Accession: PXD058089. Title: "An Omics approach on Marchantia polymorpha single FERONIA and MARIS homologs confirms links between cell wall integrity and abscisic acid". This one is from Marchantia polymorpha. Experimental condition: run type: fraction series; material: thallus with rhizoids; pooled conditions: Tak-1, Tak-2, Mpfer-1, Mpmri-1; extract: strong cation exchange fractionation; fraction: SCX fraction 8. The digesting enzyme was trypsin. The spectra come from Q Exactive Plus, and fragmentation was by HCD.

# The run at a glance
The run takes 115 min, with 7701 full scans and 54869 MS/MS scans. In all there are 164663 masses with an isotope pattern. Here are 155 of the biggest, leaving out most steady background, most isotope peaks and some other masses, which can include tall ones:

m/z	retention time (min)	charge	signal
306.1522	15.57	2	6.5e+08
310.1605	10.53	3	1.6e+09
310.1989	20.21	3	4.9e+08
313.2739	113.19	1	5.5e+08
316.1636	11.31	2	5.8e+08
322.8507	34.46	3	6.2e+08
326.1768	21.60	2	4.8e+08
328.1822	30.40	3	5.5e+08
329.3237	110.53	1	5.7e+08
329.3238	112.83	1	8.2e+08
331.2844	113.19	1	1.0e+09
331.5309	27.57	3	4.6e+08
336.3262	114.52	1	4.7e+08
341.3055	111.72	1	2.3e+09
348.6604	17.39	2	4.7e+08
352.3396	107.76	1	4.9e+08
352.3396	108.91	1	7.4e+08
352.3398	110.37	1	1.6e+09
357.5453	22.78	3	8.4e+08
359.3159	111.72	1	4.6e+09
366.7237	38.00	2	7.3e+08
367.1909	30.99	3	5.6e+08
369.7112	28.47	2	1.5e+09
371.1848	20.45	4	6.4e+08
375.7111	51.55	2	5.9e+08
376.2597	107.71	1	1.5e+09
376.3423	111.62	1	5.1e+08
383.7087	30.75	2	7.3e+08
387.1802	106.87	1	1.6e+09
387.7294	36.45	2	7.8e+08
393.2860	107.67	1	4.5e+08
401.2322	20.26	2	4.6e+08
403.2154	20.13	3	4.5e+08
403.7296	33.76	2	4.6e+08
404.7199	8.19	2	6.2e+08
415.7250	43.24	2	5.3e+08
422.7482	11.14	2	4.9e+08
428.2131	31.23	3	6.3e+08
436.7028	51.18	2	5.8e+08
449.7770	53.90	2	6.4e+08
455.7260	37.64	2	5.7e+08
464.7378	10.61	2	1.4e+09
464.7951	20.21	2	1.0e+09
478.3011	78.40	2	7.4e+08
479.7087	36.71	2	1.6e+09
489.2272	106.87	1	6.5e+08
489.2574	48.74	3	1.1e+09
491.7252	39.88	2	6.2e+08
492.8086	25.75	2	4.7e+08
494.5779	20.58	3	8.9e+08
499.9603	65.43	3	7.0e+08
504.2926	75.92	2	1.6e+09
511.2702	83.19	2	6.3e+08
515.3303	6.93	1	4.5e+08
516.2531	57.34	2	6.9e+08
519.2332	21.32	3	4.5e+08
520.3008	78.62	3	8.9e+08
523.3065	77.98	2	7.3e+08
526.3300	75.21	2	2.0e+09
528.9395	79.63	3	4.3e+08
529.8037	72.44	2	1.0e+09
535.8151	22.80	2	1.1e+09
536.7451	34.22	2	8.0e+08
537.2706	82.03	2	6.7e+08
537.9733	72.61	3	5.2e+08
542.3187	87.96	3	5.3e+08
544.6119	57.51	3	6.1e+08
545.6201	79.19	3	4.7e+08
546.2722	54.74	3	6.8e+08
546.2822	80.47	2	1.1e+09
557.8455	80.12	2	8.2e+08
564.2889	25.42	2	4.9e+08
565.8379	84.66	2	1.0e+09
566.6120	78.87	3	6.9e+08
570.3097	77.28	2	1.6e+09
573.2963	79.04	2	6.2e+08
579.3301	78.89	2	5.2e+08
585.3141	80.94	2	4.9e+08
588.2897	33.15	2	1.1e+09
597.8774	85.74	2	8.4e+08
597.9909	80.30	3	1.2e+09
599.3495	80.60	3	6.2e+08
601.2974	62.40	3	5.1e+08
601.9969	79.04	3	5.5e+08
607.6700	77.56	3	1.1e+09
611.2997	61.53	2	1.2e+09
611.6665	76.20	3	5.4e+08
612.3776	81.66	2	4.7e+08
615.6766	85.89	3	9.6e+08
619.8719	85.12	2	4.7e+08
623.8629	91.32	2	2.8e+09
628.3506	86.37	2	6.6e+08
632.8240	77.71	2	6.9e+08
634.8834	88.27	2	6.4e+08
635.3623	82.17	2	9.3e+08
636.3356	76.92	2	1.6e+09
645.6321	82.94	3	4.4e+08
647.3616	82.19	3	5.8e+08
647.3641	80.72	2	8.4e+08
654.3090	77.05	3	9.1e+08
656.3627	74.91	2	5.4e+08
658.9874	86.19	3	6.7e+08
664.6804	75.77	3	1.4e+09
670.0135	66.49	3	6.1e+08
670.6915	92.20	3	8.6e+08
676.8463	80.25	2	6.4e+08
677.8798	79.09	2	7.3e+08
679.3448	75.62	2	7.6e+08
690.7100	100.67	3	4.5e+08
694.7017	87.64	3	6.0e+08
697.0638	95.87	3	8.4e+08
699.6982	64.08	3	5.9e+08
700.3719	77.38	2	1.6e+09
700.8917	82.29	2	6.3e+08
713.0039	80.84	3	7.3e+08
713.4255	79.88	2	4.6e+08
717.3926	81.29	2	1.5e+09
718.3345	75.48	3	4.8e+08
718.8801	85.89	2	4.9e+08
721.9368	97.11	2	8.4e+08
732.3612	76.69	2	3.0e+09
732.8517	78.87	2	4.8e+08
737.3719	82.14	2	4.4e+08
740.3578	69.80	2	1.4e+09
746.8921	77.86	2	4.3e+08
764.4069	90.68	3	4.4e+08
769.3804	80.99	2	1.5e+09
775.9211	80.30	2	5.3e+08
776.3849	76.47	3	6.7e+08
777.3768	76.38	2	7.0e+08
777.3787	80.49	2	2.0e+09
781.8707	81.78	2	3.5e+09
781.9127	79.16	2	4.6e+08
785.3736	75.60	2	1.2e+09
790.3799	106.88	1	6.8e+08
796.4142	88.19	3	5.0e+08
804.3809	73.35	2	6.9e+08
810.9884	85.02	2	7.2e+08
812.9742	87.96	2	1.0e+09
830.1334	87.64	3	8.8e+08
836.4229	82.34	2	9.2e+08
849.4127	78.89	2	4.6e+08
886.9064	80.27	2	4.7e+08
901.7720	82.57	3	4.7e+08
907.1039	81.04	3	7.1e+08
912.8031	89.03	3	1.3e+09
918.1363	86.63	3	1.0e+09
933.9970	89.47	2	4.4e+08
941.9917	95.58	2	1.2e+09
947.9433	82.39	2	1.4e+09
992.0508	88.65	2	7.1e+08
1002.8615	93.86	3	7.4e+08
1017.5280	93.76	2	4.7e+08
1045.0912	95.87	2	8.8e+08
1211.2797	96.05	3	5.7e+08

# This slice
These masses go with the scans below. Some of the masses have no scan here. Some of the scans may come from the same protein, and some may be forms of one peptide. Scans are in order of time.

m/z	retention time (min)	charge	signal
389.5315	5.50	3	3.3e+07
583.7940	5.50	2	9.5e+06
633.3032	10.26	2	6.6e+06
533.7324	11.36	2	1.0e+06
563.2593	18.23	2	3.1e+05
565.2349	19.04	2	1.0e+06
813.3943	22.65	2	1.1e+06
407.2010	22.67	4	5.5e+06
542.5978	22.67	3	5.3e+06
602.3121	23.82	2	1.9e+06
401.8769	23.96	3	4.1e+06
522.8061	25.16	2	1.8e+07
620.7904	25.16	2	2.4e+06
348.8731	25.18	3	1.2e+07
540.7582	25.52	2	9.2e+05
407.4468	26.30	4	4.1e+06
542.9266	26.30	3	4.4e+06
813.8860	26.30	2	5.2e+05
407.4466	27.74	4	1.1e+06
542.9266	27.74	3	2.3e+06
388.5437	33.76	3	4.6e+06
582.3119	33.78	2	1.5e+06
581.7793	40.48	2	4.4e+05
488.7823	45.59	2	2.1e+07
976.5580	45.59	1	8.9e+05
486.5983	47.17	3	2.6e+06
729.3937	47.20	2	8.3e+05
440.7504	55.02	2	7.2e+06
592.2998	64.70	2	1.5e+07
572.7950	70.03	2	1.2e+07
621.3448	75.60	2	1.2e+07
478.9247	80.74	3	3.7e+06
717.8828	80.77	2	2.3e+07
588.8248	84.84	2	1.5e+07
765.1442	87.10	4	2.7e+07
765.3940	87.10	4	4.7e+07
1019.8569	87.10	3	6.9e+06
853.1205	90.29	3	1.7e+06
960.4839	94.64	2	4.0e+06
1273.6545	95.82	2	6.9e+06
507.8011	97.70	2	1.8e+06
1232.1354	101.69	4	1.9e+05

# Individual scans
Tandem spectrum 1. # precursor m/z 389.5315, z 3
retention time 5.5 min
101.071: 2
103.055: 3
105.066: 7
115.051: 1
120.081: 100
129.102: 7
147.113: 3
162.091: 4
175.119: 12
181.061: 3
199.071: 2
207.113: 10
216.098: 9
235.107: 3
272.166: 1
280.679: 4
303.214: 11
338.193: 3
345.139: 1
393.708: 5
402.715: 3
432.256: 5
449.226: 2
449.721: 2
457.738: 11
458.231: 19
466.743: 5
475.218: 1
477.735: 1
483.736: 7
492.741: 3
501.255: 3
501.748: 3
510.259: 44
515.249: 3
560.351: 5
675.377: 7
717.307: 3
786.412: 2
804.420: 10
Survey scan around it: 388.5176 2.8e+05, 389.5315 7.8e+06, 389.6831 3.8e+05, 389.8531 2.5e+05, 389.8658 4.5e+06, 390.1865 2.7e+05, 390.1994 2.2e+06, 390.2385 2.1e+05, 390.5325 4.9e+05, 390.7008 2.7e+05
Interpretation: FSQEDKEKR (99%)
Source protein: Uncharacterized protein (AXG93_1616s1000, A0A176WR98)
Interpreted peaks: 101.07 = imm. Q | 120.08 = imm. F | 175.12 = y1 | 207.11 = a2 | 216.10 = int. SQ | 235.11 = b2 | 272.17 = y4-NH3^2 | 280.68 = y4^2 | 303.21 = y2 | 338.19 = y5^2 | 345.14 = int. SQE | 393.71 = y6-H2O^2 | 402.72 = y6^2 | 432.26 = y3 | 457.74 = y7-H2O^2 | 458.23 = y7-NH3^2 | 466.74 = y7^2 | 501.26 = y8-H2O^2 | 501.75 = y8-NH3^2 | 510.26 = y8^2 | 560.35 = y4 | 675.38 = y5 | 786.41 = y6-H2O | 804.42 = y6

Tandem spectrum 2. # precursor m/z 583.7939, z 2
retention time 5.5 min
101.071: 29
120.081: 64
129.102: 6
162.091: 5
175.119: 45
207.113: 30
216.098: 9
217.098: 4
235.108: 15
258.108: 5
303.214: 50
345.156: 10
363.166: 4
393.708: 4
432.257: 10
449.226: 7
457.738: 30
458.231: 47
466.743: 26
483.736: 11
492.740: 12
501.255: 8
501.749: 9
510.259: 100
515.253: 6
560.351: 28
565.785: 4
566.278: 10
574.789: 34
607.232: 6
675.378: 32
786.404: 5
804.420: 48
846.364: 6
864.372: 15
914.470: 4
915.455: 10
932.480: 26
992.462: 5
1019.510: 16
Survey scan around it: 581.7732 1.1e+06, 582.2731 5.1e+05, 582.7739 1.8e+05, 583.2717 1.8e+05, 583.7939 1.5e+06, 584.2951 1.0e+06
Same neutral mass as scan 1, at another charge and at about the same time. Shared peaks include scan 1's y1, y2, y3, y4, y5, y6, y7^2 and y8^2.
Interpretation: FSQEDKEKR (99%)
Source protein: Uncharacterized protein (AXG93_1616s1000, A0A176WR98)
Interpreted peaks: 101.07 = imm. Q | 120.08 = imm. F | 175.12 = y1 | 207.11 = a2 | 216.10 = int. SQ | 217.10 = b2-H2O | 235.11 = b2 | 258.11 = int. QE | 303.21 = y2 | 345.16 = b3-H2O | 363.17 = b3 | 393.71 = y6-H2O^2 | 432.26 = y3 | 457.74 = y7-H2O^2 | 458.23 = y7-NH3^2 | 466.74 = y7^2 | 501.26 = y8-H2O^2 | 501.75 = y8-NH3^2 | 510.26 = y8^2 | 560.35 = y4 | 574.79 = p-H2O^2 | 607.23 = b5 | 675.38 = y5 | 786.40 = y6-H2O | 804.42 = y6 | 846.36 = b7-H2O | 864.37 = b7 | 914.47 = y7-H2O | 915.46 = y7-NH3 | 932.48 = y7 | 992.46 = b8 | 1019.51 = y8

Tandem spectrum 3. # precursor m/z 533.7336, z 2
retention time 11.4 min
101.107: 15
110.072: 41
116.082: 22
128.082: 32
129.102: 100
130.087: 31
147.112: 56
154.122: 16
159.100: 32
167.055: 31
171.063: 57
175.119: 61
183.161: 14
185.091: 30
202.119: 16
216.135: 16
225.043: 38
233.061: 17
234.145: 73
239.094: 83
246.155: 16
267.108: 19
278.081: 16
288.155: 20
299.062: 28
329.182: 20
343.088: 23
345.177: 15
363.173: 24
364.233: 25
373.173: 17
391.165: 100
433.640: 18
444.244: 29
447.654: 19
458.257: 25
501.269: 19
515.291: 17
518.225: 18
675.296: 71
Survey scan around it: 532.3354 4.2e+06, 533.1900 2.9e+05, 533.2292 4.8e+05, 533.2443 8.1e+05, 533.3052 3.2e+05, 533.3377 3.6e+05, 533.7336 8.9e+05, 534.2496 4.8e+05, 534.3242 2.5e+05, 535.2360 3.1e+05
Interpretation: unidentified

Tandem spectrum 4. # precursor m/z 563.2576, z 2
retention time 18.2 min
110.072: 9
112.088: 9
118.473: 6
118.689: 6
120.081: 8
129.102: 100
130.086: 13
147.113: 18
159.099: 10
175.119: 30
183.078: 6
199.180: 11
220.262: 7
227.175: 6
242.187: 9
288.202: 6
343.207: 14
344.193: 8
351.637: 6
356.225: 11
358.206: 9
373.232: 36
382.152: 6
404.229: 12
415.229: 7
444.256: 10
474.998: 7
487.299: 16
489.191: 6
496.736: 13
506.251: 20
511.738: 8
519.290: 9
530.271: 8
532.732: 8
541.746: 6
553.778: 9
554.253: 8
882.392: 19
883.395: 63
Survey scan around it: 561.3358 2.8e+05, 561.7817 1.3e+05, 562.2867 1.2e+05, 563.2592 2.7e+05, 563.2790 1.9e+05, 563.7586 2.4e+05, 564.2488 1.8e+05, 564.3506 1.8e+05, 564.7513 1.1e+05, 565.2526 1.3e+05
Interpretation: unassigned

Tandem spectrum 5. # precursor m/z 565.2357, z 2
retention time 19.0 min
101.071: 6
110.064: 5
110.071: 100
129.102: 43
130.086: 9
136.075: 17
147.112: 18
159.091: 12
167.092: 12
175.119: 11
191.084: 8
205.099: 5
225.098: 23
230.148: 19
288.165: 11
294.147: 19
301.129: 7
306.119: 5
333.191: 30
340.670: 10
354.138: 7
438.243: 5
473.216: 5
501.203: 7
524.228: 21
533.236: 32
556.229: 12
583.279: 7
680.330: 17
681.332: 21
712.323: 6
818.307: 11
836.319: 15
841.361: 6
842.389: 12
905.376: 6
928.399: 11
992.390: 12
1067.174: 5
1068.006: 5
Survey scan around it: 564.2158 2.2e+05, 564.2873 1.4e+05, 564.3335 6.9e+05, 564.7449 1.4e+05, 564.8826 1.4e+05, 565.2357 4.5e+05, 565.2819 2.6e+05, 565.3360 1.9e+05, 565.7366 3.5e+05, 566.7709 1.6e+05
Interpretation: HSEFYGDM(ox)K (99%)
Source protein: TLDc domain-containing protein (Mp_1g25880, A0AAF6AUB4)
Interpreted peaks: 110.07 = imm. H | 129.10 = y1-H2O | 130.09 = y1-NH3 | 136.08 = imm. Y | 147.11 = y1 | 225.10 = b2 | 230.15 = y2-CH4SO | 294.15 = y2 | 354.14 = b3 | 473.22 = a4 | 501.20 = b4 | 533.24 = p-CH4SO^2 | 556.23 = p-H2O^2 | 712.32 = y6-CH4SO | 818.31 = b7-H2O | 836.32 = b7 | 905.38 = y7 | 928.40 = y8-CH4SO | 992.39 = y8

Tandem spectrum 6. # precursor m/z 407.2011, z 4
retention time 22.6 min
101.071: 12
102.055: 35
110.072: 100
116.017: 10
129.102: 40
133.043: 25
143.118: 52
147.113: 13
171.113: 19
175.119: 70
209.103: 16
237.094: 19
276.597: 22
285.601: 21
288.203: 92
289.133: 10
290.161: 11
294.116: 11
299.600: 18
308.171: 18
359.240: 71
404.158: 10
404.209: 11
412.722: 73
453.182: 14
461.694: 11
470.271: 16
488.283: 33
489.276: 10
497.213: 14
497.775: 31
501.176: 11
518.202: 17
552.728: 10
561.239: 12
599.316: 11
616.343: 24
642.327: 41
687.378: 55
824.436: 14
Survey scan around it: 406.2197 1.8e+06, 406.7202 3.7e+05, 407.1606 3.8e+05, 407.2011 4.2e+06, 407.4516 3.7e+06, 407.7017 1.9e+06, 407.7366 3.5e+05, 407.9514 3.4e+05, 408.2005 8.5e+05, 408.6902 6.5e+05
Interpretation: C(cam)KDNNGIHAQEALR (99%)
Source protein: Uncharacterized protein (AXG93_2278s1020, A0A176WGK7)
Interpreted peaks: 101.07 = imm. Q | 102.06 = imm. E | 110.07 = imm. H | 133.04 = a1 | 143.12 = int. GI-CO | 171.11 = int. GI | 175.12 = y1 | 209.10 = int. HA | 288.20 = y2 | 289.13 = b2 | 308.17 = int. GIH | 359.24 = y3 | 404.16 = b3 | 404.21 = y7-NH3^2 | 412.72 = y7^2 | 461.69 = b8-NH3^2 | 470.27 = y4-H2O | 488.28 = y4 | 497.21 = b9-NH3^2 | 497.78 = y9^2 | 501.18 = b4-NH3 | 518.20 = b4 | 561.24 = b10-NH3^2 | 599.32 = y5-NH3 | 616.34 = y5 | 687.38 = y6 | 824.44 = y7

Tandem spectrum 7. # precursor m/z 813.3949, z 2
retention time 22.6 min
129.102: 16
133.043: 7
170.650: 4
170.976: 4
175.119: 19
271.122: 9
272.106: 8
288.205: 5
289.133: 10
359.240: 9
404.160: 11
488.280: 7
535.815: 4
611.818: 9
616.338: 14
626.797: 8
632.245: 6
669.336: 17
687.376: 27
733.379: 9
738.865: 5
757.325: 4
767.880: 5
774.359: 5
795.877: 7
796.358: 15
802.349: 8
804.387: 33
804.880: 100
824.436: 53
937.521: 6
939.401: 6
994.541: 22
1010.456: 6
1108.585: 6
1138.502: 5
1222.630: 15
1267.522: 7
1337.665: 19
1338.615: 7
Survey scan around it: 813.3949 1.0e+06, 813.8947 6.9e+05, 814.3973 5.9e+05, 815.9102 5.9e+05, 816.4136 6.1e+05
Same neutral mass as scan 6, at another charge and at about the same time. The peaks in common include that scan's b3, y1, y2, y3, y4, y5, y6 and y7.
Interpretation: C(cam)KDNNGIHAQEALR (99%)
Source protein: Uncharacterized protein (AXG93_2278s1020, A0A176WGK7)
Interpreted peaks: 133.04 = a1 | 175.12 = y1 | 271.12 = b2-H2O | 272.11 = b2-NH3 | 288.21 = y2 | 289.13 = b2 | 359.24 = y3 | 404.16 = b3 | 488.28 = y4 | 611.82 = y11^2 | 616.34 = y5 | 632.25 = b5 | 669.34 = y12^2 | 687.38 = y6 | 733.38 = y13^2 | 774.36 = a7 | 802.35 = b7 | 804.39 = p-H2O^2 | 804.88 = p-NH3^2 | 824.44 = y7 | 937.52 = y8 | 939.40 = b8 | 994.54 = y9 | 1108.59 = y10 | 1138.50 = b10 | 1222.63 = y11 | 1337.67 = y12

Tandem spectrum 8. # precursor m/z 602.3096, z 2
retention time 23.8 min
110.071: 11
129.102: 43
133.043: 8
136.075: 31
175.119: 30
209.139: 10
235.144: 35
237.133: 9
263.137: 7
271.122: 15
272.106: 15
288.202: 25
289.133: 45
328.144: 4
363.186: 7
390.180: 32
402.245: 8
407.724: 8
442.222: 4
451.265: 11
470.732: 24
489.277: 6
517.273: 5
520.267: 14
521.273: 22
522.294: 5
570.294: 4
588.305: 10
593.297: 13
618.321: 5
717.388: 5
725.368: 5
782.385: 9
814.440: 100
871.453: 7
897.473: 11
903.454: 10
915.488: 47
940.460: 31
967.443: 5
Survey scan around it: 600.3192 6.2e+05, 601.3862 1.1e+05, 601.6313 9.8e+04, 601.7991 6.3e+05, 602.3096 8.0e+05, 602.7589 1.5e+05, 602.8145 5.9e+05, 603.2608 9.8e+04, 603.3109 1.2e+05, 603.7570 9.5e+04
Interpretation: C(cam)KTPVENSLR (99%)
Source protein: Uncharacterized protein (AXG93_1616s1000, A0A176WR98)
Interpreted peaks: 133.04 = a1 | 175.12 = y1 | 271.12 = b2-H2O | 272.11 = b2-NH3 | 288.20 = y2 | 289.13 = b2 | 390.18 = b3 | 407.72 = y7^2 | 489.28 = y4 | 522.29 = y9^2 | 618.32 = y5 | 717.39 = y6 | 814.44 = y7 | 897.47 = y8-H2O | 915.49 = y8

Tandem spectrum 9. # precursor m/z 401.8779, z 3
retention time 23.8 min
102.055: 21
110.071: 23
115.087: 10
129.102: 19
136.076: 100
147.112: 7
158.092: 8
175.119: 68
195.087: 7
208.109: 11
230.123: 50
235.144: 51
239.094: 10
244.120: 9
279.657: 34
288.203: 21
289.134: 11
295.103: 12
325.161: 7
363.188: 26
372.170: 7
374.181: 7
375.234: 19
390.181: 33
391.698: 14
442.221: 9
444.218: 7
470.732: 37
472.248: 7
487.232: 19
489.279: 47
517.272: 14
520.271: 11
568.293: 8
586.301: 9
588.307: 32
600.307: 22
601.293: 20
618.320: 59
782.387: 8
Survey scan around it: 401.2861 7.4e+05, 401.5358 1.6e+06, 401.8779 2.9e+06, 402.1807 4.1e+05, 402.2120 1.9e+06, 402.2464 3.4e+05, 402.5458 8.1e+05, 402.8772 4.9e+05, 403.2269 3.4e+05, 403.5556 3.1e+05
The same neutral mass as scan 8, in a different charge state and at about the same time. Recurring here: that scan's b2, b3, y1, y2, y4 and y5.
Interpretation: C(cam)KTPVENSLR (99%)
Source protein: Uncharacterized protein (AXG93_1616s1000, A0A176WR98)
Interpreted peaks: 102.06 = imm. E | 158.09 = y1-NH3 | 175.12 = y1 | 244.12 = b4^2 | 288.20 = y2 | 289.13 = b2 | 372.17 = b3-H2O | 375.23 = y3 | 390.18 = b3 | 472.25 = y4-NH3 | 487.23 = b4 | 489.28 = y4 | 568.29 = b5-H2O | 586.30 = b5 | 600.31 = y5-H2O | 601.29 = y5-NH3 | 618.32 = y5

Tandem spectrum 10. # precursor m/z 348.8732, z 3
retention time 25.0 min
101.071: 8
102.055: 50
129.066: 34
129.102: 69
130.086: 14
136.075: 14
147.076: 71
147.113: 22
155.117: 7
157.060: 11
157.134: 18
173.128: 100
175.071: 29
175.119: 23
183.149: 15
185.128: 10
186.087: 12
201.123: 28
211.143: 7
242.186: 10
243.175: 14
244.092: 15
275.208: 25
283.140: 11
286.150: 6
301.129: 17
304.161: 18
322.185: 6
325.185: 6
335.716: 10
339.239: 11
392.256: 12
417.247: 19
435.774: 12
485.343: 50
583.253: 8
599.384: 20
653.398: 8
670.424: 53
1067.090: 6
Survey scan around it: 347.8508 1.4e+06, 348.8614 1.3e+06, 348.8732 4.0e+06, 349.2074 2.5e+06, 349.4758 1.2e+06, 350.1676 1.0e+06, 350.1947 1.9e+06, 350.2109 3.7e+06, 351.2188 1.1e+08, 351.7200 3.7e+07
Interpretation: SSSLANPIKK (99%)
Source protein: NAD-dependent epimerase/dehydratase domain-containing protein (AXG93_392s1180, A0A176WRN6)
Interpreted peaks: 129.10 = y1-H2O | 130.09 = y1-NH3 | 147.08 = a2 | 147.11 = y1 | 157.06 = b2-H2O | 157.13 = int. LA-CO | 173.13 = int. SL-CO | 175.07 = b2 | 183.15 = int. PI-CO | 185.13 = int. LA | 186.09 = int. AN | 201.12 = int. SL | 211.14 = int. PI | 242.19 = int. IK | 243.18 = y4^2 | 244.09 = b3-H2O | 275.21 = y2 | 283.14 = int. ANP | 325.19 = int. NPI | 335.72 = y6^2 | 339.24 = int. PIK | 392.26 = y7^2 | 435.77 = y8^2 | 485.34 = y4 | 599.38 = y5 | 653.40 = y6-NH3 | 670.42 = y6

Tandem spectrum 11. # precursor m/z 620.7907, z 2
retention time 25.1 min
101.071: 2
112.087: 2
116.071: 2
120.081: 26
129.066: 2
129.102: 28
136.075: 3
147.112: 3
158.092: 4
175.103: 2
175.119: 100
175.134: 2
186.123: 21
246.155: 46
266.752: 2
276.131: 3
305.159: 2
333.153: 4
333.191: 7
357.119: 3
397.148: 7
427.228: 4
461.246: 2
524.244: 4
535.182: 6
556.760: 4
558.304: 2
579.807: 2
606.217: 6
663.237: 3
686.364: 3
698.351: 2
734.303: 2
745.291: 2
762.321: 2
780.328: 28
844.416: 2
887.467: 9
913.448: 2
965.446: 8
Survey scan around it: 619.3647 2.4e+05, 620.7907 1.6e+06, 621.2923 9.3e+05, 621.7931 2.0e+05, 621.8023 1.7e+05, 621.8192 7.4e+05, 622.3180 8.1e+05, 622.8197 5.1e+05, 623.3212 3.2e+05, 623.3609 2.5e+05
Interpretation: GAFGKPQGTC(triox)AR (90%)
Source protein: Uncharacterized protein (AXG93_2278s1020, A0A176WGK7)
Interpreted peaks: 101.07 = a2 | 112.09 = imm. R-NH3 | 120.08 = imm. F | 129.07 = b2 | 158.09 = y1-NH3 | 175.12 = y1 | 186.12 = int. GK | 246.16 = y2 | 276.13 = b3 | 305.16 = a4 | 333.15 = b4 | 333.19 = int. FGK | 397.15 = y3 | 461.25 = b5 | 535.18 = int. PQGTC(triox) | 556.76 = y10^2 | 558.30 = b6 | 606.22 = int. PQGTC(triox)A | 686.36 = b7 | 762.32 = y7-H2O | 780.33 = y7 | 844.42 = b9 | 965.45 = y9

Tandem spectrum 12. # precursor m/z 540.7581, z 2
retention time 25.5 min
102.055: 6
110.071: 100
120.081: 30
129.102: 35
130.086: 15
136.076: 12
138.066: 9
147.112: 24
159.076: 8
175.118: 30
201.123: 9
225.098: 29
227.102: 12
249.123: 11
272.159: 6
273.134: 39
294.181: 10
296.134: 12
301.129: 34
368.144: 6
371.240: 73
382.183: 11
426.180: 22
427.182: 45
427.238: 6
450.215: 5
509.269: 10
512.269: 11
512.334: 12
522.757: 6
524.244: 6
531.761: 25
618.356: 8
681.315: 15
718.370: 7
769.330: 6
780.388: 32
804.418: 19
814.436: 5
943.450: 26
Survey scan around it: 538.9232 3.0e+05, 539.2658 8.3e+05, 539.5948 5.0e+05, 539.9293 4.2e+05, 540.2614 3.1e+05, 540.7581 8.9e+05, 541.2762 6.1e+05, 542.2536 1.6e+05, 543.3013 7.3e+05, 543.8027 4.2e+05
Interpretation: HYVGDGGTFK (99%)
Source protein: beta-glucosidase (AXG93_725s1160, A0A176WE76)
Interpreted peaks: 110.07 = imm. H | 120.08 = imm. F | 129.10 = y1-H2O | 130.09 = y1-NH3 | 136.08 = imm. Y | 147.11 = y1 | 159.08 = int. GT | 249.12 = int. TF | 273.13 = a2 | 294.18 = y2 | 301.13 = b2 | 382.18 = b3-H2O | 509.27 = y5 | 681.32 = y7 | 769.33 = b8-H2O | 780.39 = y8 | 943.45 = y9

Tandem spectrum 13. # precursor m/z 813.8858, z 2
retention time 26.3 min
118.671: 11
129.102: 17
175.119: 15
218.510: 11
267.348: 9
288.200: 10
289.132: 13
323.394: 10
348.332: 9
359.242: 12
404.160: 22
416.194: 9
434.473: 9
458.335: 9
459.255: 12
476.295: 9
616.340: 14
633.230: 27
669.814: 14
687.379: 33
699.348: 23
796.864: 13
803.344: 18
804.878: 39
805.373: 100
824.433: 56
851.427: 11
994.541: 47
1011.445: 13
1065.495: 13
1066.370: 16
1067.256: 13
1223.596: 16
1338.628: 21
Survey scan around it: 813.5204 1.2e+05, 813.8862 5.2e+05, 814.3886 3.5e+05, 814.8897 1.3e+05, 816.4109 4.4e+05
Against scan 6, the neutral mass is about 0.98 Da heavier. Recurring here: that scan's b2, b3, y1, y2, y3, y5, y6 and y7.
Interpretation: C(cam)KDNN(deam)GIHAQEALR (99%)
Source protein: Uncharacterized protein (AXG93_2278s1020, A0A176WGK7)
Interpreted peaks: 175.12 = y1 | 288.20 = y2 | 289.13 = b2 | 359.24 = y3 | 404.16 = b3 | 616.34 = y5 | 633.23 = b5 | 669.81 = y12^2 | 687.38 = y6 | 803.34 = b7 | 804.88 = p-H2O^2 | 805.37 = p-NH3^2 | 824.43 = y7 | 994.54 = y9 | 1011.45 = b9 | 1223.60 = y11 | 1338.63 = y12

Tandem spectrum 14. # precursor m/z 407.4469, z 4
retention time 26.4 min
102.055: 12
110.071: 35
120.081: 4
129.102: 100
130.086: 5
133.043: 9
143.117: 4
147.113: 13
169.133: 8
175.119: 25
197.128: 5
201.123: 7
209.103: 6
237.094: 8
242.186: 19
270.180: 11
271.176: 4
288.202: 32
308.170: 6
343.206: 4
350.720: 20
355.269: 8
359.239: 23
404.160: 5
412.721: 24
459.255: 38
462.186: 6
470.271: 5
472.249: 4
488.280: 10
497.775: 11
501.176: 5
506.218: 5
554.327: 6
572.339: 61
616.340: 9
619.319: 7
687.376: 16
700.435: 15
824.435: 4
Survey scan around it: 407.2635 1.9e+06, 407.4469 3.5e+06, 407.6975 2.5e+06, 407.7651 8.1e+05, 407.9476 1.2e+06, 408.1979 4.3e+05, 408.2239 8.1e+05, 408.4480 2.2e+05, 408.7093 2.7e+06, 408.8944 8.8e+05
The same neutral mass as scan 13, at another charge and at about the same time. The peaks in common include scan 13's b3, y1, y2, y3, y5, y6 and y7.
Interpretation: C(cam)KDNN(deam)GIHAQEALR (85%); else C(cam)KDN(deam)NGIHAQEALR (15%)
Positional isomers that this scan does not fully resolve.
Source protein: Uncharacterized protein (AXG93_2278s1020, A0A176WGK7)
Interpreted peaks under the best match: 102.06 = imm. E | 110.07 = imm. H | 133.04 = a1 | 175.12 = y1 | 271.18 = y2-NH3 | 288.20 = y2 | 308.17 = int. GIH | 359.24 = y3 | 404.16 = b3 | 412.72 = y7^2 | 462.19 = b8-NH3^2 | 470.27 = y4-H2O | 488.28 = y4 | 497.78 = y9^2 | 501.18 = b4-NH3 | 506.22 = b9^2 | 616.34 = y5 | 687.38 = y6 | 824.44 = y7

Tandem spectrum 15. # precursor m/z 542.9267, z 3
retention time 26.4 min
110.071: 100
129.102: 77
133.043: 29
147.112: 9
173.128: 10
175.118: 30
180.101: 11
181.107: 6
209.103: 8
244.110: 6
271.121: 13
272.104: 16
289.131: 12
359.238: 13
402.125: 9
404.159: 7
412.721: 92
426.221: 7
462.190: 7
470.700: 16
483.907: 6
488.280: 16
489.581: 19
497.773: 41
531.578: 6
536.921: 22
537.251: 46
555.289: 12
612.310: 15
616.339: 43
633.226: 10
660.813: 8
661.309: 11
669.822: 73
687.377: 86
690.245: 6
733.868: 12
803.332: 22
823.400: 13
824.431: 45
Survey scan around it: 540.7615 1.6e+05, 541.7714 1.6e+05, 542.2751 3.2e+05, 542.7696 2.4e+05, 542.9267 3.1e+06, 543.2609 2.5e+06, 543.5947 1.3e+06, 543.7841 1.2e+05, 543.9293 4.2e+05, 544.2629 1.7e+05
The same neutral mass as scan 14, in a different charge state and at about the same time. The peaks in common include that scan's y1, y3, y4, y5, y6, y7, y7^2 and y9^2.
Interpretation: C(cam)KDNN(deam)GIHAQEALR (98%)
Source protein: Uncharacterized protein (AXG93_2278s1020, A0A176WGK7)
Interpreted peaks: 110.07 = imm. H | 133.04 = a1 | 175.12 = y1 | 181.11 = int. HA-CO | 209.10 = int. HA | 271.12 = b2-H2O | 272.10 = b2-NH3 | 289.13 = b2 | 359.24 = y3 | 402.13 = int. DNN(deam)G | 404.16 = b3 | 412.72 = y7^2 | 462.19 = b8-NH3^2 | 470.70 = b8^2 | 488.28 = y4 | 489.58 = y13^3 | 497.77 = y9^2 | 536.92 = p-H2O^3 | 537.25 = p-NH3^3 | 555.29 = y10^2 | 612.31 = y11^2 | 616.34 = y5 | 633.23 = b5 | 660.81 = y12-H2O^2 | 661.31 = y12-NH3^2 | 669.82 = y12^2 | 687.38 = y6 | 690.25 = b6 | 733.87 = y13^2 | 803.33 = b7 | 824.43 = y7

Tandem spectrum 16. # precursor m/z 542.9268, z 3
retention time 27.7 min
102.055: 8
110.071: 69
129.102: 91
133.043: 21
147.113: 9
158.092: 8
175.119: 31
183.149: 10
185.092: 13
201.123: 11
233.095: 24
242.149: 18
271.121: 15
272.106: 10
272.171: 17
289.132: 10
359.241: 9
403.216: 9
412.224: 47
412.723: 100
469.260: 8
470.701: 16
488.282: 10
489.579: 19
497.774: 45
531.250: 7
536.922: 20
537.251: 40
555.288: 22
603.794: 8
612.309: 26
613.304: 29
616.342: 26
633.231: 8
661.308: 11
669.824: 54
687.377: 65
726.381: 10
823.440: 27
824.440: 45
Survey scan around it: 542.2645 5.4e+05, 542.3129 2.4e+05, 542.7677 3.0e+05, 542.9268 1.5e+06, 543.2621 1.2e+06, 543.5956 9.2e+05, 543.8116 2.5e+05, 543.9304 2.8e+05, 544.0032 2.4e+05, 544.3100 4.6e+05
Same neutral mass as scan 14, at another charge. The peaks in common include that scan's y1, y3, y4, y5, y6, y7, y7^2 and y9^2.
Interpretation: C(cam)KDNN(deam)GIHAQEALR (98%)
Source protein: Uncharacterized protein (AXG93_2278s1020, A0A176WGK7)
Interpreted peaks: 102.06 = imm. E | 110.07 = imm. H | 133.04 = a1 | 158.09 = y1-NH3 | 175.12 = y1 | 271.12 = b2-H2O | 272.11 = b2-NH3 | 289.13 = b2 | 359.24 = y3 | 412.72 = y7^2 | 469.26 = y8^2 | 470.70 = b8^2 | 488.28 = y4 | 489.58 = y13^3 | 497.77 = y9^2 | 536.92 = p-H2O^3 | 537.25 = p-NH3^3 | 555.29 = y10^2 | 603.79 = y11-NH3^2 | 612.31 = y11^2 | 616.34 = y5 | 633.23 = b5 | 661.31 = y12-NH3^2 | 669.82 = y12^2 | 687.38 = y6 | 824.44 = y7

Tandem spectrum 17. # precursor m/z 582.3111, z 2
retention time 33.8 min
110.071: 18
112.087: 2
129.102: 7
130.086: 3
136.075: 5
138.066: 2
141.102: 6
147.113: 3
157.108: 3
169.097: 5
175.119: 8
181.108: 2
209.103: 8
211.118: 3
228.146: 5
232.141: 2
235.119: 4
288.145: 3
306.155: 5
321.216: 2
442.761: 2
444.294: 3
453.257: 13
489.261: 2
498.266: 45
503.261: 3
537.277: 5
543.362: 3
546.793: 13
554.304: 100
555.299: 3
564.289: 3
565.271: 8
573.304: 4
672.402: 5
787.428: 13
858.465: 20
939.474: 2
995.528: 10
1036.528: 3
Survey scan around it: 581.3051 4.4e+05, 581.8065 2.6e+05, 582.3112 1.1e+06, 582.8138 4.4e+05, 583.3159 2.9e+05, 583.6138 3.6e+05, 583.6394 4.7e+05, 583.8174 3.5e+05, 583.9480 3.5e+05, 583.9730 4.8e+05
Interpretation: APHADEVIVGR (99%)
Source protein: TLDc domain-containing protein (Mp_1g25880, A0AAF6AUB4)
Interpreted peaks: 110.07 = imm. H | 112.09 = imm. R-NH3 | 141.10 = a2 | 157.11 = y1-H2O | 169.10 = b2 | 175.12 = y1 | 181.11 = int. HA-CO | 209.10 = int. HA | 232.14 = y2 | 235.12 = int. PH | 288.15 = b3-H2O | 306.16 = b3 | 444.29 = y4 | 489.26 = y9-H2O^2 | 498.27 = y9^2 | 543.36 = y5 | 546.79 = y10^2 | 573.30 = p-H2O^2 | 672.40 = y6 | 787.43 = y7 | 858.47 = y8 | 995.53 = y9

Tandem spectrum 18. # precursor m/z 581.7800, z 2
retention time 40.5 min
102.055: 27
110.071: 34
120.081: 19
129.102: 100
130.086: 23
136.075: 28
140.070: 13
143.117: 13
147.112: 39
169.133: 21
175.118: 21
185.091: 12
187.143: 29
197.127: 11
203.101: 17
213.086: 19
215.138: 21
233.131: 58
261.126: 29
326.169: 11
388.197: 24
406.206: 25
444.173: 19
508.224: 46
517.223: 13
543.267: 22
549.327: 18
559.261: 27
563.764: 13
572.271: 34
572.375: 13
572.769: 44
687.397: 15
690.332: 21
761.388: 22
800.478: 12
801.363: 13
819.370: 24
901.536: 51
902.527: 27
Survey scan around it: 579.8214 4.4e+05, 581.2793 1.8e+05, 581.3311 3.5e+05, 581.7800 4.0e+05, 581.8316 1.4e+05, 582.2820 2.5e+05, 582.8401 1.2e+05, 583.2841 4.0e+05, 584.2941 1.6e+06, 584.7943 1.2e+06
Interpretation: unassigned

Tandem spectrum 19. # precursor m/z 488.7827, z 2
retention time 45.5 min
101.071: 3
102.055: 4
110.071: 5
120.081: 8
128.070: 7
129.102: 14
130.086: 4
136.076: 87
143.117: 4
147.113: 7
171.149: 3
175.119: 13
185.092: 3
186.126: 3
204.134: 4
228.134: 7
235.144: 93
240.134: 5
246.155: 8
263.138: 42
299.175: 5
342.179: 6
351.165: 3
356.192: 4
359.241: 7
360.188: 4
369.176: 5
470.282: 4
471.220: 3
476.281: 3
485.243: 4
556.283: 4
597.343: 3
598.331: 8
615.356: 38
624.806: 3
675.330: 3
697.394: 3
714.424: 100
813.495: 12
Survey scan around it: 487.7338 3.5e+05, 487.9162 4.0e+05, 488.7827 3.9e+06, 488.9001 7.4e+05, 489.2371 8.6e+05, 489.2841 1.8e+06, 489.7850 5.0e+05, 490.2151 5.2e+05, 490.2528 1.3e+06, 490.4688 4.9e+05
Interpretation: YVVQQLAR (99%)
Source protein: NAD-dependent epimerase/dehydratase domain-containing protein (AXG93_392s1180, A0A176WRN6)
Interpreted peaks: 101.07 = imm. Q | 136.08 = imm. Y | 175.12 = y1 | 228.13 = int. VQ | 235.14 = a2 | 246.16 = y2 | 263.14 = b2 | 356.19 = int. VQQ | 359.24 = y3 | 598.33 = y5-NH3 | 615.36 = y5 | 697.39 = y6-NH3 | 714.42 = y6 | 813.50 = y7

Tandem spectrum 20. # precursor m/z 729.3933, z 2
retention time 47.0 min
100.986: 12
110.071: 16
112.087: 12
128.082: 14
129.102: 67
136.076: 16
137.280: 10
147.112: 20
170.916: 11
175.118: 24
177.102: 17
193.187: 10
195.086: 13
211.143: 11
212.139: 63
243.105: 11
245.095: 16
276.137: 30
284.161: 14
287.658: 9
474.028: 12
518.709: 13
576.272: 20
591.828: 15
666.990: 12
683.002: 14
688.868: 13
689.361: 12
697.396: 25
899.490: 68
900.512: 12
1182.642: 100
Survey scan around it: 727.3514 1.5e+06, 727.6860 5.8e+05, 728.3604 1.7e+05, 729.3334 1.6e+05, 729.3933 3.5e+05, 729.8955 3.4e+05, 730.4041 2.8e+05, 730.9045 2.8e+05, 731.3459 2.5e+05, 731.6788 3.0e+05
Interpretation: KM(ox)PSVPIIGSGNNK (90%)
Source protein: NAD-dependent epimerase/dehydratase domain-containing protein (AXG93_392s1180, A0A176WRN6)
Interpreted peaks: 129.10 = y1-H2O | 147.11 = y1 | 212.14 = b2-CH4SO | 276.14 = b2 | 284.16 = int. PSV | 576.27 = y6 | 591.83 = y12^2 | 689.36 = y7 | 697.40 = p-CH4SO^2 | 899.49 = y9 | 1182.64 = y12

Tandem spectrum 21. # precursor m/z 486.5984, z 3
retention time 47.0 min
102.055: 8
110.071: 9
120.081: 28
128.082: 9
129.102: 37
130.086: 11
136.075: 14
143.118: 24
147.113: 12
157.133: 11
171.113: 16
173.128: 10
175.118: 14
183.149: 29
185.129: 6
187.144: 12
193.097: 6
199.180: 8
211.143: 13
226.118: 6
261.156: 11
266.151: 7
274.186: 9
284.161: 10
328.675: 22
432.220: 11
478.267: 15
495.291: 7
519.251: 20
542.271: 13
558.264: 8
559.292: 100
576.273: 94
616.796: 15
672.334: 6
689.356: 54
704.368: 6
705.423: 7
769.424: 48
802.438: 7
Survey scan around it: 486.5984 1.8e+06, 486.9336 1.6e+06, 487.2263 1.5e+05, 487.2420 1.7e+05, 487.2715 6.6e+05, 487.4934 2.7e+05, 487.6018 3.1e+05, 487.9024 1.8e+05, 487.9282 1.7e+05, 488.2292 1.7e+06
The same neutral mass as scan 20, in a different charge state and at about the same time. The peaks in common include that scan's y1, y6 and y7.
Interpretation: KM(ox)PSVPIIGSGNNK (99%)
Source protein: NAD-dependent epimerase/dehydratase domain-containing protein (AXG93_392s1180, A0A176WRN6)
Interpreted peaks: 129.10 = y1-H2O | 130.09 = y1-NH3 | 143.12 = int. IG-CO | 147.11 = y1 | 171.11 = int. IG | 183.15 = int. PI-CO | 211.14 = int. PI | 261.16 = y2 | 266.15 = int. PSV-H2O | 284.16 = int. PSV | 328.68 = b6^2 | 432.22 = y4 | 495.29 = b5-CH4SO | 519.25 = y5 | 558.26 = y6-H2O | 559.29 = b5 | 576.27 = y6 | 672.33 = y7-NH3 | 689.36 = y7 | 769.42 = b7 | 802.44 = y8

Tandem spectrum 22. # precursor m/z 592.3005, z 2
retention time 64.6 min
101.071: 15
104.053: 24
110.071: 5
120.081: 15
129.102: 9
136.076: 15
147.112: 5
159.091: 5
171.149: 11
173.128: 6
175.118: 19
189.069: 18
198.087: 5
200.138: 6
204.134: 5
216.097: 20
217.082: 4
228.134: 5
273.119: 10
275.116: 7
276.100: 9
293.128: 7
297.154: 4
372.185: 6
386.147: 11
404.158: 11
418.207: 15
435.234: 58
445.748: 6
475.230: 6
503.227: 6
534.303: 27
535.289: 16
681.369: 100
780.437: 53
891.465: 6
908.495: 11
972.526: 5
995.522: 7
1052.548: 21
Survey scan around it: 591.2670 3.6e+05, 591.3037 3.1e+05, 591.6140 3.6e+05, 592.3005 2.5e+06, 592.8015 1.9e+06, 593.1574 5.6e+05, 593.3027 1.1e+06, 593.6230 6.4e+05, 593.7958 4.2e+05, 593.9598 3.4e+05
Interpretation: MGSQVFVPYR (99%)
Source protein: NAD-dependent epimerase/dehydratase domain-containing protein (AXG93_392s1180, A0A176WRN6)
Interpreted peaks: 101.07 = imm. Q | 104.05 = imm. M | 120.08 = imm. F | 136.08 = imm. Y | 175.12 = y1 | 189.07 = b2 | 198.09 = int. SQ-H2O | 200.14 = int. QV-CO | 216.10 = int. SQ | 228.13 = int. QV | 273.12 = int. GSQ | 276.10 = b3 | 372.19 = int. GSQV | 386.15 = b4-H2O | 404.16 = b4 | 418.21 = y3-NH3 | 435.23 = y3 | 475.23 = a5 | 503.23 = b5 | 534.30 = y4 | 681.37 = y5 | 780.44 = y6 | 891.47 = y7-NH3 | 908.50 = y7 | 995.52 = y8 | 1052.55 = y9

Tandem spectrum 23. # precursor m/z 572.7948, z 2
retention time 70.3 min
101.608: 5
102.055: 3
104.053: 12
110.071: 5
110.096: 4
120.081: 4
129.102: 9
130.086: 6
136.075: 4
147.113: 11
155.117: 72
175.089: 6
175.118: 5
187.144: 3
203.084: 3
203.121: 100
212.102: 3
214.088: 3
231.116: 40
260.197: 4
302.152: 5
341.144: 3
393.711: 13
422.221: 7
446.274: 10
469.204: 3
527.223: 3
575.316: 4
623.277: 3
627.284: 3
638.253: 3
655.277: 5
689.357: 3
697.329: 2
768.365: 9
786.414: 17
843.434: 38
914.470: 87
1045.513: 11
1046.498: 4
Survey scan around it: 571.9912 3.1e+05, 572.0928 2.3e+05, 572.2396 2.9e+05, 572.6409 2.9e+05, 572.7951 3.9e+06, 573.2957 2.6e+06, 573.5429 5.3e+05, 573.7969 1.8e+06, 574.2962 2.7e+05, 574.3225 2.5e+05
Interpretation: VMAGPNEWLK (99%)
Source protein: NAD-dependent epimerase/dehydratase domain-containing protein (AXG93_392s1180, A0A176WRN6)
Interpreted peaks: 102.06 = imm. E | 104.05 = imm. M | 129.10 = y1-H2O | 130.09 = y1-NH3 | 147.11 = y1 | 175.09 = int. MA-CO | 203.08 = int. MA | 203.12 = a2 | 212.10 = int. PN | 231.12 = b2 | 260.20 = y2 | 302.15 = b3 | 341.14 = int. PNE | 393.71 = y6^2 | 422.22 = y7^2 | 446.27 = y3 | 527.22 = int. PNEW | 575.32 = y4 | 689.36 = y5 | 786.41 = y6 | 843.43 = y7 | 914.47 = y8 | 1045.51 = y9

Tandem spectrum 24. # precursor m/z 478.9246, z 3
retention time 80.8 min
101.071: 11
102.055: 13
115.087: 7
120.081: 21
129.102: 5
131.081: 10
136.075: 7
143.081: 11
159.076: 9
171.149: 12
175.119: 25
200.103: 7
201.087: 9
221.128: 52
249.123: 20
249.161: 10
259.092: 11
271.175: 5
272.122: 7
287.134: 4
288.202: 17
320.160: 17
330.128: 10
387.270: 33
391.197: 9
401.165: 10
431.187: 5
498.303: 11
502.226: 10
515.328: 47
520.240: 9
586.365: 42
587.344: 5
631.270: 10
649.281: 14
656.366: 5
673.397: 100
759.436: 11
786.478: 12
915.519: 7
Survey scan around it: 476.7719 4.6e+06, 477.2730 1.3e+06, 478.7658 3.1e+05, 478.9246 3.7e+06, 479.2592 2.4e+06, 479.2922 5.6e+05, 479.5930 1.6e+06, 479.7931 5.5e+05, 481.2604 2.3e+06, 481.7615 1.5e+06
Interpretation: TFAAEEISAQVLR (99%)
Source protein: Uncharacterized protein (AXG93_1616s1000, A0A176WR98)
Interpreted peaks: 101.07 = imm. Q | 102.06 = imm. E | 115.09 = int. AA-CO | 120.08 = imm. F | 131.08 = int. SA-CO | 143.08 = int. AA | 159.08 = int. SA | 175.12 = y1 | 200.10 = int. AQ | 201.09 = int. AE | 221.13 = a2 | 249.12 = b2 | 259.09 = int. EE | 271.18 = y2-NH3 | 272.12 = int. AAE | 287.13 = int. SAQ | 288.20 = y2 | 320.16 = b3 | 330.13 = int. AEE | 387.27 = y3 | 391.20 = b4 | 401.17 = int. AAEE | 498.30 = y4-NH3 | 502.23 = b5-H2O | 515.33 = y4 | 520.24 = b5 | 586.37 = y5 | 631.27 = b6-H2O | 649.28 = b6 | 656.37 = y6-NH3 | 673.40 = y6 | 786.48 = y7 | 915.52 = y8

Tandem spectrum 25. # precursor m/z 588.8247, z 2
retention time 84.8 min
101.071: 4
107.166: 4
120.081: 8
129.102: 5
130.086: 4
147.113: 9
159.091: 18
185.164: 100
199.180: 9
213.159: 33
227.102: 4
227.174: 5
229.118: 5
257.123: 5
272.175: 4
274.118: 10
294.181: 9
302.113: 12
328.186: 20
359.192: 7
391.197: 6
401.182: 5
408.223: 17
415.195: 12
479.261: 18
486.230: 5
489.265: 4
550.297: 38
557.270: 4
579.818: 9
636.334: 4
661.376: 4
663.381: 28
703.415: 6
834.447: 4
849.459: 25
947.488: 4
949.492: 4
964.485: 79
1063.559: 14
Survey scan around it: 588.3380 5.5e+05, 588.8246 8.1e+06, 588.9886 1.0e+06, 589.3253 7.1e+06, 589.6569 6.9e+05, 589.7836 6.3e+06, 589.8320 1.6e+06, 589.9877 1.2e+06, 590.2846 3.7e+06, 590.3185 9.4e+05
Interpretation: IVDWLAANFK (99%)
Source protein: Uncharacterized protein (AXG93_1616s1000, A0A176WR98)
Interpreted peaks: 120.08 = imm. F | 129.10 = y1-H2O | 130.09 = y1-NH3 | 147.11 = y1 | 159.09 = imm. W | 185.16 = a2 | 213.16 = b2 | 257.12 = int. AAN | 274.12 = int. DW-CO | 294.18 = y2 | 302.11 = int. DW | 328.19 = b3 | 391.20 = y3-NH3 | 401.18 = int. VDW | 408.22 = y3 | 415.20 = int. DWL | 479.26 = y4 | 486.23 = int. DWLA | 550.30 = y5 | 579.82 = p-H2O^2 | 663.38 = y6 | 849.46 = y7 | 964.49 = y8 | 1063.56 = y9

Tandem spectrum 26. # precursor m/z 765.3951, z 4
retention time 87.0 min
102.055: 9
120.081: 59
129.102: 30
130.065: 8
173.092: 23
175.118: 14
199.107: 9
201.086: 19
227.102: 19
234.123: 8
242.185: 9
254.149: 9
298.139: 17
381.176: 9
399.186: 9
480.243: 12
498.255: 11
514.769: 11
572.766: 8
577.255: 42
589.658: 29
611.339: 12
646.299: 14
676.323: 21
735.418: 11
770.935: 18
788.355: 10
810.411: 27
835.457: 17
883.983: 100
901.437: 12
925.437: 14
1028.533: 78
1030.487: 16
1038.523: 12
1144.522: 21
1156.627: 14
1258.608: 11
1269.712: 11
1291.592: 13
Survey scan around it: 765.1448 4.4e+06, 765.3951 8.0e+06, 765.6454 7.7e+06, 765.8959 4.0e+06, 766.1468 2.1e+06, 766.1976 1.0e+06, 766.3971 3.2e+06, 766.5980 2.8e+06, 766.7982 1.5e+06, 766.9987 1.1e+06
Interpretation: AEGDKWTLENFPEATVLKPAALVGTEDR at M+1 (99%)
Source protein: NAD-dependent epimerase/dehydratase domain-containing protein (AXG93_392s1180, A0A176WRN6)
Interpreted peaks: 102.06 = imm. E | 120.08 = imm. F | 173.09 = a2 | 175.12 = y1 | 199.11 = int. PE-CO | 201.09 = b2 | 227.10 = int. PE | 242.19 = int. LK | 298.14 = int. PEA | 399.19 = int. PEAT | 498.26 = int. PEATV | 514.77 = y10^2 | 572.77 = b10^2 | 577.26 = y5 | 589.66 = y17^3 | 611.34 = int. PEATVL | 646.30 = b11^2 | 676.32 = y6 | 735.42 = y14^2 | 770.94 = y15^2 | 788.36 = b7 | 835.46 = y16^2 | 883.98 = y17^2 | 901.44 = b8 | 1028.53 = y10 | 1030.49 = b9 | 1144.52 = b10 | 1156.63 = y11 | 1269.71 = y12 | 1291.59 = b11

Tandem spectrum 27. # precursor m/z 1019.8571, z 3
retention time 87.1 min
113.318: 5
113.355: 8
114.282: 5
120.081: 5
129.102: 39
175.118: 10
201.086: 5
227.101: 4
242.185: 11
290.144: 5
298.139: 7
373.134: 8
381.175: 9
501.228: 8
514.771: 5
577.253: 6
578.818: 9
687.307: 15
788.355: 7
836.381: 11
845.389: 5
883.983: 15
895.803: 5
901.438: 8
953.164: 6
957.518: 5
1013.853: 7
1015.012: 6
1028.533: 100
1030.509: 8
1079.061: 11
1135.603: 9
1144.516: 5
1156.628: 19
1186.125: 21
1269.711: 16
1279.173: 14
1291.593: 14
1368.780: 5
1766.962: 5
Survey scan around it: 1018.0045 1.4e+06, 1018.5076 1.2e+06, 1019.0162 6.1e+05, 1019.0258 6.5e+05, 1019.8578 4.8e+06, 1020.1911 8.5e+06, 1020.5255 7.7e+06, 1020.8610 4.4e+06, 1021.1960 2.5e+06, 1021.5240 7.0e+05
Interpretation: AEGDKWTLENFPEATVLKPAALVGTEDR (99%)
Source protein: NAD-dependent epimerase/dehydratase domain-containing protein (AXG93_392s1180, A0A176WRN6)
Interpreted peaks: 120.08 = imm. F | 175.12 = y1 | 201.09 = b2 | 227.10 = int. PE | 242.19 = int. LK | 290.14 = y2 | 298.14 = int. PEA | 373.13 = b4 | 501.23 = b5 | 514.77 = y10^2 | 577.25 = y5 | 578.82 = y11^2 | 687.31 = b6 | 788.36 = b7 | 836.38 = b15-H2O^2 | 845.39 = b15^2 | 883.98 = y17^2 | 901.44 = b8 | 953.16 = y26^3 | 957.52 = y18^2 | 1013.85 = p-H2O^3 | 1028.53 = y10 | 1079.06 = y20^2 | 1135.60 = y21^2 | 1144.52 = b10 | 1156.63 = y11 | 1186.13 = y22^2 | 1269.71 = y12 | 1279.17 = y23^2 | 1291.59 = b11 | 1368.78 = y13 | 1766.96 = y17

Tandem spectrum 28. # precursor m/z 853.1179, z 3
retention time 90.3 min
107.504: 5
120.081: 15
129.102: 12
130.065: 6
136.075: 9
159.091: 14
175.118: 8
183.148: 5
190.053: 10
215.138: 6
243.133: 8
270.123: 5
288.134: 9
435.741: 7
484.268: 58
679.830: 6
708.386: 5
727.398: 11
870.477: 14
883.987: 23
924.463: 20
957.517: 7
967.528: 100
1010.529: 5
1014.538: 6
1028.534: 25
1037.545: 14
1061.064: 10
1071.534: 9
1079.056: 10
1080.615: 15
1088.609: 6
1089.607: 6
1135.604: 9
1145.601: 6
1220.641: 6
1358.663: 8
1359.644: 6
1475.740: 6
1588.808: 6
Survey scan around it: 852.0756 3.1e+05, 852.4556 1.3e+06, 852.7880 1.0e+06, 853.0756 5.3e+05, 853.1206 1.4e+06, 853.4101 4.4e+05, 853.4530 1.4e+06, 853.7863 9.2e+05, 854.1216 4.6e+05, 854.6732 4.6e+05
Compared with scan 27, this peptide measures about 500.22 Da lighter. Recurring here: that scan's y1, y10, y17^2, y18^2, y20^2 and y21^2. Shifted by that mass: that scan's b7 to 288.13 (b2 here).
Interpretation: WTLENFPEATVLKPAALVGTEDR (90%)
Source protein: NAD-dependent epimerase/dehydratase domain-containing protein (AXG93_392s1180, A0A176WRN6)
Interpreted peaks: 120.08 = imm. F | 159.09 = imm. W | 175.12 = y1 | 270.12 = b2-H2O | 288.13 = b2 | 883.99 = y17^2 | 957.52 = y18^2 | 1010.53 = y10-H2O | 1014.54 = y19^2 | 1028.53 = y10 | 1061.06 = b20-H2O^2 | 1079.06 = y20^2 | 1135.60 = y21^2

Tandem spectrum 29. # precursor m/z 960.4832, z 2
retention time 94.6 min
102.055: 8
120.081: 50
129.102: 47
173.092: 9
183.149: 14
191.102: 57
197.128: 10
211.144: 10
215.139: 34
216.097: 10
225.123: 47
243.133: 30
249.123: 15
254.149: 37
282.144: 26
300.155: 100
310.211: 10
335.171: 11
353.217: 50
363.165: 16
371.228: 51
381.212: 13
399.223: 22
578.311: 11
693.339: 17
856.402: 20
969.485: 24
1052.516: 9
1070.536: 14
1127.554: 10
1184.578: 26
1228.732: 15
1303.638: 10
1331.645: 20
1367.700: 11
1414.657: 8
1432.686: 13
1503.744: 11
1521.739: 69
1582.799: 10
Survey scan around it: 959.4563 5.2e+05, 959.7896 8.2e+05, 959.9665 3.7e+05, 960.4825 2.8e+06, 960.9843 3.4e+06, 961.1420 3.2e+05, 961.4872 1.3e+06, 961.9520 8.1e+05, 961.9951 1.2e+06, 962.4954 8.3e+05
Interpretation: none found

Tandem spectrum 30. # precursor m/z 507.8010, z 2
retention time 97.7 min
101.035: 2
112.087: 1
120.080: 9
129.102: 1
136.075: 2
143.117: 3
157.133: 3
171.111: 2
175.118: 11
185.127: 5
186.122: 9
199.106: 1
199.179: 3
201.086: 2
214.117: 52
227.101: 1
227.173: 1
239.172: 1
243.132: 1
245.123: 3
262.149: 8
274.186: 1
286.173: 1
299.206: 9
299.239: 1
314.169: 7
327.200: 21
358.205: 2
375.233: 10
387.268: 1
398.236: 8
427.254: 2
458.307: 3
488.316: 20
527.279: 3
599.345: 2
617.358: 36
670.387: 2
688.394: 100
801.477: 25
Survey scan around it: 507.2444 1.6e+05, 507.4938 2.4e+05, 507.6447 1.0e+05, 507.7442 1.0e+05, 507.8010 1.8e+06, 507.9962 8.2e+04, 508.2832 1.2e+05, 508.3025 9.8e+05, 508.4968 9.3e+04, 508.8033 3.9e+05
Interpretation: VAGVAEVTIR (98%)
Source protein: TFIIB-type domain-containing protein (AXG93_2782s1150, A0A176WSE5)
Interpreted peaks: 112.09 = imm. R-NH3 | 143.12 = a2 | 171.11 = b2 | 175.12 = y1 | 201.09 = int. AE | 299.21 = a4 | 327.20 = b4 | 398.24 = b5 | 488.32 = y4 | 527.28 = b6 | 599.35 = y5-H2O | 617.36 = y5 | 670.39 = y6-H2O | 688.39 = y6

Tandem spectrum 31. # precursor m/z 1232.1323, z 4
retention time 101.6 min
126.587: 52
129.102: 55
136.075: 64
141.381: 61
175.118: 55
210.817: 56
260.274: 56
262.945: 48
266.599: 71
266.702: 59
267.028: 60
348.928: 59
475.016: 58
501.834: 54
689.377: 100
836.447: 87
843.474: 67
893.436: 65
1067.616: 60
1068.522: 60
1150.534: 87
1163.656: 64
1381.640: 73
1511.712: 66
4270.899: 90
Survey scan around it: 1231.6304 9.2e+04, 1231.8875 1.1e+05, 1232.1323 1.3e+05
Interpretation: unknown

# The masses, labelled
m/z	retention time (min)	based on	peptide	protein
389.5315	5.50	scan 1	FSQEDKEKR	Uncharacterized protein (A0A176WR98)
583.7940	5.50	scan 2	FSQEDKEKR	Uncharacterized protein (A0A176WR98)
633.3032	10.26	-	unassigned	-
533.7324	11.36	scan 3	unassigned	-
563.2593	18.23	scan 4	unassigned	-
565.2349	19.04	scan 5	HSEFYGDM(ox)K	TLDc domain-containing protein (A0AAF6AUB4)
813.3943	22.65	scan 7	C(cam)KDNNGIHAQEALR	Uncharacterized protein (A0A176WGK7)
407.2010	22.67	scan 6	C(cam)KDNNGIHAQEALR	Uncharacterized protein (A0A176WGK7)
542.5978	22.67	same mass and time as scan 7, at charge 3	C(cam)KDNNGIHAQEALR	Uncharacterized protein (A0A176WGK7)
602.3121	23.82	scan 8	C(cam)KTPVENSLR	Uncharacterized protein (A0A176WR98)
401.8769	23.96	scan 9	C(cam)KTPVENSLR	Uncharacterized protein (A0A176WR98)
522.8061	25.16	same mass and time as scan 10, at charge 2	SSSLANPIKK	NAD-dependent epimerase/dehydratase domain-containing protein (A0A176WRN6)
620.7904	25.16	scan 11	GAFGKPQGTC(triox)AR	Uncharacterized protein (A0A176WGK7)
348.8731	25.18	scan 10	SSSLANPIKK	NAD-dependent epimerase/dehydratase domain-containing protein (A0A176WRN6)
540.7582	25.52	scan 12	HYVGDGGTFK	beta-glucosidase (A0A176WE76)
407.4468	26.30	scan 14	C(cam)KDNN(deam)GIHAQEALR (site uncertain)	Uncharacterized protein (A0A176WGK7)
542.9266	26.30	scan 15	C(cam)KDNN(deam)GIHAQEALR	Uncharacterized protein (A0A176WGK7)
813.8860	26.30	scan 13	C(cam)KDNN(deam)GIHAQEALR	Uncharacterized protein (A0A176WGK7)
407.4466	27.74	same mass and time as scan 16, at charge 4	C(cam)KDNN(deam)GIHAQEALR	Uncharacterized protein (A0A176WGK7)
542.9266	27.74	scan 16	C(cam)KDNN(deam)GIHAQEALR	Uncharacterized protein (A0A176WGK7)
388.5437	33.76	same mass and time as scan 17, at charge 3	APHADEVIVGR	TLDc domain-containing protein (A0AAF6AUB4)
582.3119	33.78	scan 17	APHADEVIVGR	TLDc domain-containing protein (A0AAF6AUB4)
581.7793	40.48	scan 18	unassigned	-
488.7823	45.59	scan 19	YVVQQLAR	NAD-dependent epimerase/dehydratase domain-containing protein (A0A176WRN6)
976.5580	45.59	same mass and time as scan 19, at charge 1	YVVQQLAR	NAD-dependent epimerase/dehydratase domain-containing protein (A0A176WRN6)
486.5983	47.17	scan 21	KM(ox)PSVPIIGSGNNK	NAD-dependent epimerase/dehydratase domain-containing protein (A0A176WRN6)
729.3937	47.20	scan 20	KM(ox)PSVPIIGSGNNK	NAD-dependent epimerase/dehydratase domain-containing protein (A0A176WRN6)
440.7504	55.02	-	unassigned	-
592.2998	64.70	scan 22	MGSQVFVPYR	NAD-dependent epimerase/dehydratase domain-containing protein (A0A176WRN6)
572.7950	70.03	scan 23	VMAGPNEWLK	NAD-dependent epimerase/dehydratase domain-containing protein (A0A176WRN6)
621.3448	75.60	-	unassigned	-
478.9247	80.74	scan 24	TFAAEEISAQVLR	Uncharacterized protein (A0A176WR98)
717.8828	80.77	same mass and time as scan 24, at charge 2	TFAAEEISAQVLR	Uncharacterized protein (A0A176WR98)
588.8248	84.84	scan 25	IVDWLAANFK	Uncharacterized protein (A0A176WR98)
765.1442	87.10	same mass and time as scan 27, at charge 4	AEGDKWTLENFPEATVLKPAALVGTEDR	NAD-dependent epimerase/dehydratase domain-containing protein (A0A176WRN6)
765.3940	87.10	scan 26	AEGDKWTLENFPEATVLKPAALVGTEDR at M+1	NAD-dependent epimerase/dehydratase domain-containing protein (A0A176WRN6)
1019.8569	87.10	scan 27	AEGDKWTLENFPEATVLKPAALVGTEDR	NAD-dependent epimerase/dehydratase domain-containing protein (A0A176WRN6)
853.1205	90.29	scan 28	WTLENFPEATVLKPAALVGTEDR	NAD-dependent epimerase/dehydratase domain-containing protein (A0A176WRN6)
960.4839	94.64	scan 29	unassigned	-
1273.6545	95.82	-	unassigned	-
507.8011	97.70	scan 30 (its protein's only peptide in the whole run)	VAGVAEVTIR	TFIIB-type domain-containing protein (A0A176WSE5) (rests on one peptide)
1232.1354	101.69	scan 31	unassigned	-

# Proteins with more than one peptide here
- Scans 1, 2, 8, 9, 24 and 25: 4 peptides of Uncharacterized protein (AXG93_1616s1000, A0A176WR98). These scans cover residues 183-195, 305-314, 385-394 and 591-599 of its 710 residues.
- Scans 5 and 17: 2 peptides of TLDc domain-containing protein (Mp_1g25880, A0AAF6AUB4). These scans cover residues 195-205 and 292-300 of its 427 residues.
- Scans 6, 7, 11, 13, 14, 15 and 16: 2 peptides of Uncharacterized protein (AXG93_2278s1020, A0A176WGK7). These scans cover residues 481-492 and 504-517 of its 587 residues.
- Scans 10, 19, 20, 21, 22, 23, 26, 27 and 28: 7 peptides of NAD-dependent epimerase/dehydratase domain-containing protein (AXG93_392s1180, A0A176WRN6). These scans cover residues 41-50, 75-92, 193-220, 231-244 and 309-318 of its 392 residues.